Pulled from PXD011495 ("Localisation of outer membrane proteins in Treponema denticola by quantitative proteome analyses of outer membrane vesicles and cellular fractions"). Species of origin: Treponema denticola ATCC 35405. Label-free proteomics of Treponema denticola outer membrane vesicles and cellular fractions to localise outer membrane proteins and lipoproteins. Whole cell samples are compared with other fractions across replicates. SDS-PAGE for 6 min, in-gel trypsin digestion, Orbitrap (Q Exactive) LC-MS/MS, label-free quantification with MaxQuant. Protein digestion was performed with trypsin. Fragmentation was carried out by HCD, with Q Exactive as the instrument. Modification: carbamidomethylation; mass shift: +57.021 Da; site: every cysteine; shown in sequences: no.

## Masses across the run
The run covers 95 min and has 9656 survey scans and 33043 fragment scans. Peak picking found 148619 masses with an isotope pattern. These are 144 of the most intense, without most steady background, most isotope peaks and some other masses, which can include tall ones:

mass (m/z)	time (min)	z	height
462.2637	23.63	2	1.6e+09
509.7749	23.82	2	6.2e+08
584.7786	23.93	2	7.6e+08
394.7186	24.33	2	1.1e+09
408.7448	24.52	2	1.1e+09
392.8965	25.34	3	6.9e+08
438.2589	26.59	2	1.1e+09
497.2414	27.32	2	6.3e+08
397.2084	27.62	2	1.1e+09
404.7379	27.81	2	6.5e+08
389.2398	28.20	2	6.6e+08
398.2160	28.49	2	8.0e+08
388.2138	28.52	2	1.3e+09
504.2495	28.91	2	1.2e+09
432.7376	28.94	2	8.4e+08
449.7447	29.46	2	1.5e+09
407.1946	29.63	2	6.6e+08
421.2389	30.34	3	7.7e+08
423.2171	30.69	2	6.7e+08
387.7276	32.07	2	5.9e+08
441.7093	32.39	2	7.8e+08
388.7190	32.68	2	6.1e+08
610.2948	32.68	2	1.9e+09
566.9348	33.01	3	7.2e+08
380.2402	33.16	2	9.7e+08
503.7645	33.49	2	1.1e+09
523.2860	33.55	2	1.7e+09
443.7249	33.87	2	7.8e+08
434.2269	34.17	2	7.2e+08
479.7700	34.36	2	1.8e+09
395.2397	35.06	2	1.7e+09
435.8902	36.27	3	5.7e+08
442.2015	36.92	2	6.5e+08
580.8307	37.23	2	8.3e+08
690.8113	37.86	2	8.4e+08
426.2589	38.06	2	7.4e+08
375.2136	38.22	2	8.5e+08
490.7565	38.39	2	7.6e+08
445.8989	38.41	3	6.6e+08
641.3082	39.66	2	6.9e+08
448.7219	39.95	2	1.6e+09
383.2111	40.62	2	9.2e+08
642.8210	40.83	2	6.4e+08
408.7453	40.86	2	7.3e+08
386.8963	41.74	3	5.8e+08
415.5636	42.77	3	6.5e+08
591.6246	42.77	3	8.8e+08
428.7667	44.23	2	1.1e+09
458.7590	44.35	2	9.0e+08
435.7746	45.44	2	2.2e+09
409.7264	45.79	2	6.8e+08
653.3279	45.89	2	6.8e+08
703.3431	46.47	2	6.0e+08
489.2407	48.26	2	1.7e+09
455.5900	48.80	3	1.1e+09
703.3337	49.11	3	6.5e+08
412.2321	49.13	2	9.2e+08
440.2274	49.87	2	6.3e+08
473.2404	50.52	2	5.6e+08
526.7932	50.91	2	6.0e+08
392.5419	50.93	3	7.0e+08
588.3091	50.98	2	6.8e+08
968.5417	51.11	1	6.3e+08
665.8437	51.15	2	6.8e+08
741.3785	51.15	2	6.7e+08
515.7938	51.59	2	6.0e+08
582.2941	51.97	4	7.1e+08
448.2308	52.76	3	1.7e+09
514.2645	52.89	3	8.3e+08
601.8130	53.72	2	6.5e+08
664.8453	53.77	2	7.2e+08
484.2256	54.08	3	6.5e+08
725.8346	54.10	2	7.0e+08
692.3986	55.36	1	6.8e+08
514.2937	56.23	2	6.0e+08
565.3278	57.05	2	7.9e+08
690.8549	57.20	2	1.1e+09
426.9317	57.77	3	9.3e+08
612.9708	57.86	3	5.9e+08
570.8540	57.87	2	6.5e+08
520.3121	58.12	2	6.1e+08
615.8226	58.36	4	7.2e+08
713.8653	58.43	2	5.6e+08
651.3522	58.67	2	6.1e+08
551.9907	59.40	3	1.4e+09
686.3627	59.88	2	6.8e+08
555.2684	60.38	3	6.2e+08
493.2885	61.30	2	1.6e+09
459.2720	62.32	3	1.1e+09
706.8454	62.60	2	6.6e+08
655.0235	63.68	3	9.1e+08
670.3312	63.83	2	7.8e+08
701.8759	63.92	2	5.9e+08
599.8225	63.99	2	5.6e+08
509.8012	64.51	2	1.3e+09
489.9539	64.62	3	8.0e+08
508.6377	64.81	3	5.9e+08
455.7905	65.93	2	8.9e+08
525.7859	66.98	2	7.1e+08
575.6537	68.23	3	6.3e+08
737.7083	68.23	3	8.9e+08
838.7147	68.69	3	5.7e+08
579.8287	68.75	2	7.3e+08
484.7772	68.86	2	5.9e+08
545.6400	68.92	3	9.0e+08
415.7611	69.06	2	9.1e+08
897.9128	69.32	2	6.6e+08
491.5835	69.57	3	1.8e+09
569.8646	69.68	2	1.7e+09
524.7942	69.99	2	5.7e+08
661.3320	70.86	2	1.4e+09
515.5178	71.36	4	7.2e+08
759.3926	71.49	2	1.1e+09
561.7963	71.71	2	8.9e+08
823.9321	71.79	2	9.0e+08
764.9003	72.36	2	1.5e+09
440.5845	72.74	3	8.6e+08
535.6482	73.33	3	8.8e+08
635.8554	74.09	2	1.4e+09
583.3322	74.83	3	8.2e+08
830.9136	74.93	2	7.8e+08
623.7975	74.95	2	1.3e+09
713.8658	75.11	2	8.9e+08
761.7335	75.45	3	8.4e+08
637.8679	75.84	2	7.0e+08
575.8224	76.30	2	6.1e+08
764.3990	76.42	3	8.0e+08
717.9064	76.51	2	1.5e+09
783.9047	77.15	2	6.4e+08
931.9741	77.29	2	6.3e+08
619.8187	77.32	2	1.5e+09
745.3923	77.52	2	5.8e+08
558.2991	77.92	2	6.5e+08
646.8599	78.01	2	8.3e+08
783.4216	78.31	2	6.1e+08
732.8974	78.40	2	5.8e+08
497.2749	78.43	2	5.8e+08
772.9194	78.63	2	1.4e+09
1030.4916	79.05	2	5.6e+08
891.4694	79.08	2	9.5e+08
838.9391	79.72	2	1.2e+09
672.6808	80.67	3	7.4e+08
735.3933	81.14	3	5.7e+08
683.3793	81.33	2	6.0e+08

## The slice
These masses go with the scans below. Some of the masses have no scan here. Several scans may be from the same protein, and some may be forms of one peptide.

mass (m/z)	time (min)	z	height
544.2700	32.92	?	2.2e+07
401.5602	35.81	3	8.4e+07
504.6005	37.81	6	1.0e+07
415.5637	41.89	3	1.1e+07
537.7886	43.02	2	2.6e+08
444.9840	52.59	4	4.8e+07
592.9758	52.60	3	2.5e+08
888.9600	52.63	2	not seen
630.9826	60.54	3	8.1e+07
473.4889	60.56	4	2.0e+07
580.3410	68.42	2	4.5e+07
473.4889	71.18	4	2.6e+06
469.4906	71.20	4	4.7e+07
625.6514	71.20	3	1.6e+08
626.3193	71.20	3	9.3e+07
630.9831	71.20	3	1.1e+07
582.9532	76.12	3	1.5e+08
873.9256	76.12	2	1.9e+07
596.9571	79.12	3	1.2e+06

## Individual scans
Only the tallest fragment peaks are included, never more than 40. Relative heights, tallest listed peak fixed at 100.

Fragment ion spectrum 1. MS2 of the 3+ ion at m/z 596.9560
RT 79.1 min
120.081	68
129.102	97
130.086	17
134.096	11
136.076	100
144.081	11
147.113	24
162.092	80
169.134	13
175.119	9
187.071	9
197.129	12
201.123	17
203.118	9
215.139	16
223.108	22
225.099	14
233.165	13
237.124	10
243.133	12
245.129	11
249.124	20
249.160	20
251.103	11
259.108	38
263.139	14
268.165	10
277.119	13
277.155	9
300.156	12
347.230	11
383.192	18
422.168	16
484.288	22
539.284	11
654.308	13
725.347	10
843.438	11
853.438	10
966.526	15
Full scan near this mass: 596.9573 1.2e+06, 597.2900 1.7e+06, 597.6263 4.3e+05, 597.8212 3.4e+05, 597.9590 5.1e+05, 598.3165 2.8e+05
Leading candidate: (+42.01)-FSYLETYDMLHSLK, probability 40%
Peak identities: y1 147.113, y3 347.230, y4 484.288, y7 843.438, b2 277.119, y1-H2O 129.102, y1-NH3 130.086, b2-H2O 259.108, b3-H2O 422.168, a1 162.092, a2 249.124, internal SL 201.123, internal LE-CO 215.139, internal SY-CO 223.108, internal HS 225.099, internal LE 243.133, internal YL-CO 249.160, internal SY 251.103, internal YL 277.155, imm. F 120.081, imm. Y 136.076

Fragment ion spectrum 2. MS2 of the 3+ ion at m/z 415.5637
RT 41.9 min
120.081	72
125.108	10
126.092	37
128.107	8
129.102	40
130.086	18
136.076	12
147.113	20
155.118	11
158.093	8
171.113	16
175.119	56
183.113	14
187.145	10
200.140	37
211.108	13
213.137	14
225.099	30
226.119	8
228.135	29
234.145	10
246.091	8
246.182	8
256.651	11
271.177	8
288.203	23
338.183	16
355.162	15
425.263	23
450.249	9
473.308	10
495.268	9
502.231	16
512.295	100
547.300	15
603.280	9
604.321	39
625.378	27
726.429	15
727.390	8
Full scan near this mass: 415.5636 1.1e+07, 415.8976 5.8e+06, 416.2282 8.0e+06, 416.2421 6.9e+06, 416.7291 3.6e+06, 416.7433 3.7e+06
Leading candidate: (+42.01)-KSGGFTISHLR, probability 85%
Peak identities: y1 175.119, y2 288.203, y3 425.263, y3++ 213.137, y4 512.295, y4++ 256.651, y5 625.378, y6 726.429, b1 171.113, y1-NH3 158.093, y2-NH3 271.177, y4-NH3 495.268, b4-NH3 355.162, b5-NH3 502.231, b6-NH3 603.280, internal SH 225.099, internal ISH 338.183, imm. F 120.081

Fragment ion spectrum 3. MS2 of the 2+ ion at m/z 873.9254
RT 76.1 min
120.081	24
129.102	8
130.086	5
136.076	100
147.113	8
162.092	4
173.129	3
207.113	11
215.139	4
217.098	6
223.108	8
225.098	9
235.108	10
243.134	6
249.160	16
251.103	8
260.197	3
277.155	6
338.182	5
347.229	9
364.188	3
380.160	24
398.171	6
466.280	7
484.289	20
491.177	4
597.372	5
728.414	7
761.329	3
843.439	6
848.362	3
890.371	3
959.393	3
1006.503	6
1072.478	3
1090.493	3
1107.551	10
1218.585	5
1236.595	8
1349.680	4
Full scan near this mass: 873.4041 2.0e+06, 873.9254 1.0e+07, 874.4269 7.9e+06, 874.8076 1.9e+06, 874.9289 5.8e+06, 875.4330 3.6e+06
Leading candidate: FSYLETYDMLHSLK, probability 99%
Peak identities: y1 147.113, y2 260.197, y3 347.229, y4 484.289, y5 597.372, y6 728.414, y7 843.439, y8 1006.503, y9 1107.551, y10 1236.595, y11 1349.680, b2 235.108, b3 398.171, y1-H2O 129.102, y1-NH3 130.086, y4-H2O 466.280, y10-H2O 1218.585, b2-H2O 217.098, b3-H2O 380.160, a2 207.113, internal LE-CO 215.139, internal SY-CO 223.108, internal HS 225.098, internal LE 243.134, internal YL-CO 249.160, internal SY 251.103, internal YL 277.155, internal LHS 338.182, internal SYL 364.188, imm. F 120.081, imm. Y 136.076

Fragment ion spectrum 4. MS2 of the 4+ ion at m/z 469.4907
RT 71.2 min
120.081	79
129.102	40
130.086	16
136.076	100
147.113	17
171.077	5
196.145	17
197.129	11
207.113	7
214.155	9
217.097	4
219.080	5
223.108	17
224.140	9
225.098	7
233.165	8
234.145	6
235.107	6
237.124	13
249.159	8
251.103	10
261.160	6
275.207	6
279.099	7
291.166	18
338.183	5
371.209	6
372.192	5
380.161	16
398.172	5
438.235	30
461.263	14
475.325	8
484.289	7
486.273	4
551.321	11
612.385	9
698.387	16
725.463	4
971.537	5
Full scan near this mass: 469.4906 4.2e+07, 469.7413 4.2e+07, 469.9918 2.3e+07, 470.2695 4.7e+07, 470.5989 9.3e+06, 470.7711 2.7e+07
Relative to scan 3, this peptide measures about 128.10 Da heavier. The peaks in common include that scan's b2, b3 and y1. Moved by the same mass: scan 3's y3 to 475.325 (y4 here), y4 to 612.385 (y5 here), y5 to 725.463 (y6 here), y7 to 971.537 (y8 here).
Leading candidate: FSYLETYDMLHSLKK, probability 99%
Peak identities: y1 147.113, y2 275.207, y4 475.325, y5 612.385, y6 725.463, y8 971.537, y8++ 486.273, b2 235.107, b3 398.172, y1-H2O 129.102, y1-NH3 130.086, b2-H2O 217.097, b3-H2O 380.161, a2 207.113, internal SY-CO 223.108, internal HS 225.098, internal SY 251.103, internal YD 279.099, internal LHS 338.183, imm. F 120.081, imm. Y 136.076

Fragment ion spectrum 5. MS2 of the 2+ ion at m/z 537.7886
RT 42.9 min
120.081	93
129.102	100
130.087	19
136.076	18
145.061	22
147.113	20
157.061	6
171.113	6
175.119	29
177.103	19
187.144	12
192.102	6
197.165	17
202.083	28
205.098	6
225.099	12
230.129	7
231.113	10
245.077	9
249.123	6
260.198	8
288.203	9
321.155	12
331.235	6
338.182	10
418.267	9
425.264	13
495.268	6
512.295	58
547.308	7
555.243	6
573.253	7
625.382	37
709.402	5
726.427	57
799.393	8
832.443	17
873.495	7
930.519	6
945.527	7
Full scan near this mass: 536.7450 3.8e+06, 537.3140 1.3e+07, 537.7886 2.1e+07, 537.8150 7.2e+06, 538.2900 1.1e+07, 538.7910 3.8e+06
Relative to scan 2, this peptide measures about 170.11 Da lighter. The peaks in common include that scan's y1, y2, y3, y4, y5 and y6.
Leading candidate: SGGFTISHLR, probability 99%
Peak identities: y1 175.119, y2 288.203, y3 425.264, y4 512.295, y5 625.382, y6 726.427, y7 873.495, y8 930.519, b2 145.061, b3 202.083, y4-NH3 495.268, y6-NH3 709.402, internal GF-CO 177.103, internal GF 205.098, internal SH 225.099, internal FT-H2O 231.113, internal FT 249.123, internal ISH 338.182, imm. F 120.081

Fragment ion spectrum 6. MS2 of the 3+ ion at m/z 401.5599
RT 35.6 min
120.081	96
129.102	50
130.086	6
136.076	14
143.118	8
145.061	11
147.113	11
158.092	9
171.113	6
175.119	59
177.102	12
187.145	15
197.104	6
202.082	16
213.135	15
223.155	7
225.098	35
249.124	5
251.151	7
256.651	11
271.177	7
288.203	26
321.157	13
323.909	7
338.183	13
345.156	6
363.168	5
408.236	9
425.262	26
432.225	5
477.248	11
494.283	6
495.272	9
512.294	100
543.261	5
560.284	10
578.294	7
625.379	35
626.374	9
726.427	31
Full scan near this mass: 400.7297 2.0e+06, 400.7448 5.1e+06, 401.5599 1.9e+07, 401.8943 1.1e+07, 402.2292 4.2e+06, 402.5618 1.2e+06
Relative to scan 2, the neutral mass is about 42.01 Da lighter. The peaks in common include scan 2's y1, y2, y3, y3++, y4, y4++, y5 and y6.
Leading candidate: KSGGFTISHLR, probability 99%
Peak identities: y1 175.119, y2 288.203, y3 425.262, y3++ 213.135, y4 512.294, y4++ 256.651, y5 625.379, y6 726.427, b5 477.248, b6 578.294, y1-NH3 158.092, y2-NH3 271.177, y3-NH3 408.236, y4-H2O 494.283, y4-NH3 495.272, b6-H2O 560.284, internal SG 145.061, internal SH-CO 197.104, internal SGG 202.082, internal HL-CO 223.155, internal SH 225.098, internal FT 249.124, internal HL 251.151, internal ISH 338.183, internal GGFT 363.168, imm. F 120.081

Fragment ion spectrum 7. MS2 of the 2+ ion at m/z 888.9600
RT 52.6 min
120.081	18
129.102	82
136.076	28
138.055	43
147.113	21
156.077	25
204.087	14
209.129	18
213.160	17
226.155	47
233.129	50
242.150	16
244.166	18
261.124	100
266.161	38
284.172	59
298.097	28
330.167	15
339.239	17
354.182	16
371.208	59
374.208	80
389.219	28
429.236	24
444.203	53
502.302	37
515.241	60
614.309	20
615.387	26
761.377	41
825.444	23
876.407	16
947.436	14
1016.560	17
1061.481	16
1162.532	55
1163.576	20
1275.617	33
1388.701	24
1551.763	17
Leading candidate: KPYLITNADFVACHK, probability 95%
Peak identities: y1 147.113, y2 284.172, y3 444.203, y4 515.241, y5 614.309, y6 761.377, y7 876.407, y8 947.436, y9 1061.481, y10 1162.532, y11 1275.617, y12 1388.701, y13 1551.763, b2 226.155, b3 389.219, b4 502.302, b5 615.387, y1-H2O 129.102, y2-H2O 266.161, b2-NH3 209.129, b3-H2O 371.208, internal PY-CO 233.129, internal PY 261.124, internal CH 298.097, internal PYL 374.208, imm. F 120.081, imm. Y 136.076

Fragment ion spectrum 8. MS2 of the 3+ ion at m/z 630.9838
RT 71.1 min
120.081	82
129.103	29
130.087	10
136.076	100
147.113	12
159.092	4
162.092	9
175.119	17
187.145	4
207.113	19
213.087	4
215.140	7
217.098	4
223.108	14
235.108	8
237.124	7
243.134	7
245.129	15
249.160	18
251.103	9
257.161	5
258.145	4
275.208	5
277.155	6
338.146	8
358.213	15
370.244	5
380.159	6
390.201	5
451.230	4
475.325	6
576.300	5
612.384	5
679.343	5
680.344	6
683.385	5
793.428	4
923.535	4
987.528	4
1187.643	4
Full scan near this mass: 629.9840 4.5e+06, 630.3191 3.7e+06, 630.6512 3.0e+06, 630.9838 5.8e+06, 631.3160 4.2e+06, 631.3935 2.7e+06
Against scan 4, this peptide measures about 16.00 Da heavier. Recurring here: that scan's b2, y1, y2, y4 and y5. Moved by the same mass: that scan's y8 to 987.528.
Leading candidate: FSYLETYDM(+15.99)LHSLKK, probability 90%
Peak identities: y1 147.113, y2 275.208, y4 475.325, y5 612.384, y8 987.528, b2 235.108, y1-H2O 129.103, y1-NH3 130.087, y8-CH4SO 923.535, y10-CH4SO 1187.643, b2-H2O 217.098, b3-H2O 380.159, a2 207.113, internal LE-CO 215.140, internal SY-CO 223.108, internal LE 243.134, internal YL-CO 249.160, internal SY 251.103, internal YL 277.155, imm. F 120.081, imm. Y 136.076

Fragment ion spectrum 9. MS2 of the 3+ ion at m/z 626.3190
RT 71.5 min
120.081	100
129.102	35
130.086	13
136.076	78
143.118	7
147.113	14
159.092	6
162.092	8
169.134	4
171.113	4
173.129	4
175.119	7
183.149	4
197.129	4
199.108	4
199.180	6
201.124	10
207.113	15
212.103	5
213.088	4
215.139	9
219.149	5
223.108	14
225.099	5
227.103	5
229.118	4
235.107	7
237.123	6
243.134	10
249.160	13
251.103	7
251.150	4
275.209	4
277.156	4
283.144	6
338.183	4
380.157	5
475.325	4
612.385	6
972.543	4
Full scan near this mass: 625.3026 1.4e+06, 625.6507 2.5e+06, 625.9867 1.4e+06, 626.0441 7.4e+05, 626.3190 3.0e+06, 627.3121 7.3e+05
Leading candidate: FSYLETYDMLHSLKK isolated at M+2, probability 80%
Peak identities: y1 147.113, y2 275.209, y4 475.325, y5 612.385, b2 235.107, y1-H2O 129.102, y1-NH3 130.086, b3-H2O 380.157, a2 207.113, internal SL-CO 173.129, internal SL 201.124, internal LE-CO 215.139, internal SY-CO 223.108, internal HS 225.099, internal LE 243.134, internal YL-CO 249.160, internal SY 251.103, internal LH 251.150, internal YL 277.156, internal LHS 338.183, imm. F 120.081, imm. Y 136.076

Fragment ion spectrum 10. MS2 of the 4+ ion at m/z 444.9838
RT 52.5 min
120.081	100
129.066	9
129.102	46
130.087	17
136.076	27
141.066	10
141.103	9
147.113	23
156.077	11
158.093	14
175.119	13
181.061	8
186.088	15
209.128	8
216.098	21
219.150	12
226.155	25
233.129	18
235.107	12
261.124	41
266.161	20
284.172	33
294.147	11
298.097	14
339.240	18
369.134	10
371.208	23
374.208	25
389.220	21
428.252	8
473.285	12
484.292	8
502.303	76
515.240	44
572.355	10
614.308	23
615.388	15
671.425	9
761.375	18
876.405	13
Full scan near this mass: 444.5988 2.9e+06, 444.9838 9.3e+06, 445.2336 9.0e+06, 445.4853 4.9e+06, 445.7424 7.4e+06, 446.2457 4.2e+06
Same neutral mass as scan 7, at another charge and at about the same time. Shared peaks include scan 7's b4, b5, y1, y2, y4, y5, y6 and y7.
Leading candidate: KPYLITNADFVACHK, probability 99%
Peak identities: y1 147.113, y2 284.172, y4 515.240, y5 614.308, y6 761.375, y7 876.405, b2 226.155, b3 389.220, b4 502.303, b5 615.388, y1-H2O 129.102, y1-NH3 130.087, y2-H2O 266.161, b2-NH3 209.128, b3-H2O 371.208, b4-H2O 484.292, internal NA-CO 158.093, internal NA 186.088, internal TN 216.098, internal PY-CO 233.129, internal PY 261.124, internal CH 298.097, internal ACH 369.134, internal PYL 374.208, imm. F 120.081, imm. Y 136.076

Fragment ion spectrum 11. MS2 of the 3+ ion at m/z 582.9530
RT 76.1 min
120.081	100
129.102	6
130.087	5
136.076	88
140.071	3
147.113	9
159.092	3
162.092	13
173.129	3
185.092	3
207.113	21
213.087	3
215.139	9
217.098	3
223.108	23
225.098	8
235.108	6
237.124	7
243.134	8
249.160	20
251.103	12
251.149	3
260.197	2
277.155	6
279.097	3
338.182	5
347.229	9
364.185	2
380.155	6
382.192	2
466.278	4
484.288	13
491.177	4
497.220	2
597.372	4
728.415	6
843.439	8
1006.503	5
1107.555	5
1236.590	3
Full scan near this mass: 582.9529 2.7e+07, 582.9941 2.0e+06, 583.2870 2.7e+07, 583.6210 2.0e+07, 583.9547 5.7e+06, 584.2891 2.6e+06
Same neutral mass as scan 3, in a different charge state and at about the same time. The peaks in common include scan 3's y3, y4, y5, y6, y7, y8, y9 and y10.
Leading candidate: FSYLETYDMLHSLK, probability 99%
Peak identities: y1 147.113, y2 260.197, y3 347.229, y4 484.288, y5 597.372, y6 728.415, y7 843.439, y8 1006.503, y9 1107.555, y10 1236.590, b2 235.108, y1-H2O 129.102, y1-NH3 130.087, y4-H2O 466.278, b2-H2O 217.098, a2 207.113, internal LE-CO 215.139, internal SY-CO 223.108, internal HS 225.098, internal LE 243.134, internal YL-CO 249.160, internal SY 251.103, internal LH 251.149, internal YL 277.155, internal YD 279.097, internal LHS 338.182, internal SYL 364.185, internal MLH 382.192, internal DMLH 497.220, imm. F 120.081, imm. Y 136.076

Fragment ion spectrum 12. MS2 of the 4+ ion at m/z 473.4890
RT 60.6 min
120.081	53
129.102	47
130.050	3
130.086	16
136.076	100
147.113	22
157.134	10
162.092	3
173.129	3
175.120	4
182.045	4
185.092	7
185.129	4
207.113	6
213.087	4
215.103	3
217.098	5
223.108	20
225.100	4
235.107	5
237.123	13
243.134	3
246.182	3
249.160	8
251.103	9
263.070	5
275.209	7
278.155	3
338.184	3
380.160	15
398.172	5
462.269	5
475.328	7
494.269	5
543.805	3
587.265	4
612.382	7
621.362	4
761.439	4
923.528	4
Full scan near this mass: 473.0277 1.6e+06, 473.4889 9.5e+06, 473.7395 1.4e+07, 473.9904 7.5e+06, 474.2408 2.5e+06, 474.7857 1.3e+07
Same neutral mass as scan 8, in a different charge state, but 11 min earlier. The peaks in common include that scan's b2, y1, y2, y4 and y5.
Leading candidate: FSYLETYDM(+15.99)LHSLKK, probability 99%
Peak identities: y1 147.113, y2 275.209, y4 475.328, y5 612.382, y8++ 494.269, b2 235.107, b3 398.172, y1-H2O 129.102, y1-NH3 130.086, y8-CH4SO 923.528, y8-CH4SO++ 462.269, b2-H2O 217.098, b3-H2O 380.160, a2 207.113, internal SY-CO 223.108, internal HS 225.100, internal LE 243.134, internal SY 251.103, internal DM(+15.99) 263.070, internal LHS 338.184, imm. F 120.081, imm. Y 136.076

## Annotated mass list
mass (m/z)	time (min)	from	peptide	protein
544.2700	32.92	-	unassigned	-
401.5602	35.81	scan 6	KSGGFTISHLR	Pyruvate ferredoxin/flavodoxin oxidoreductase family protein (Q73PY0)
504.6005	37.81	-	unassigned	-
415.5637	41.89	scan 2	(+42.01)-KSGGFTISHLR	Pyruvate ferredoxin/flavodoxin oxidoreductase family protein (Q73PY0)
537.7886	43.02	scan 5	SGGFTISHLR	Pyruvate ferredoxin/flavodoxin oxidoreductase family protein (Q73PY0)
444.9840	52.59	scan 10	KPYLITNADFVACHK	Pyruvate ferredoxin/flavodoxin oxidoreductase family protein (Q73PY0)
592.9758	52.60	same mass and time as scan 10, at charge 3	KPYLITNADFVACHK	Pyruvate ferredoxin/flavodoxin oxidoreductase family protein (Q73PY0)
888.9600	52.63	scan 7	KPYLITNADFVACHK	Pyruvate ferredoxin/flavodoxin oxidoreductase family protein (Q73PY0)
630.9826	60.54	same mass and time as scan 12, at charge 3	FSYLETYDM(+15.99)LHSLKK	Pyruvate ferredoxin/flavodoxin oxidoreductase family protein (Q73PY0)
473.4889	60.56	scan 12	FSYLETYDM(+15.99)LHSLKK	Pyruvate ferredoxin/flavodoxin oxidoreductase family protein (Q73PY0)
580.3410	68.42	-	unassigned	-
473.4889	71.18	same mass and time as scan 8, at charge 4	FSYLETYDM(+15.99)LHSLKK	Pyruvate ferredoxin/flavodoxin oxidoreductase family protein (Q73PY0)
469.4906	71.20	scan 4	FSYLETYDMLHSLKK	Pyruvate ferredoxin/flavodoxin oxidoreductase family protein (Q73PY0)
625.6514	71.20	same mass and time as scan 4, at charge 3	FSYLETYDMLHSLKK	Pyruvate ferredoxin/flavodoxin oxidoreductase family protein (Q73PY0)
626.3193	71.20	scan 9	FSYLETYDMLHSLKK isolated at M+2 (uncertain)	Pyruvate ferredoxin/flavodoxin oxidoreductase family protein (Q73PY0), if the peptide is right
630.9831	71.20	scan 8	FSYLETYDM(+15.99)LHSLKK	Pyruvate ferredoxin/flavodoxin oxidoreductase family protein (Q73PY0)
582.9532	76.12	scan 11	FSYLETYDMLHSLK	Pyruvate ferredoxin/flavodoxin oxidoreductase family protein (Q73PY0)
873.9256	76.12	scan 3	FSYLETYDMLHSLK	Pyruvate ferredoxin/flavodoxin oxidoreductase family protein (Q73PY0)
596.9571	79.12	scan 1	(+42.01)-FSYLETYDMLHSLK (only a guess)	Pyruvate ferredoxin/flavodoxin oxidoreductase family protein (Q73PY0), if the peptide is right

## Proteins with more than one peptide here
- Scans 2, 3, 4, 5, 6, 7, 8, 10, 11 and 12: 5 peptides of Pyruvate ferredoxin/flavodoxin oxidoreductase family protein (TDE_0665, Q73PY0). These scans cover residues 467-477 and 485-514 of its 1186 residues. Scans 1 and 9 may belong here too.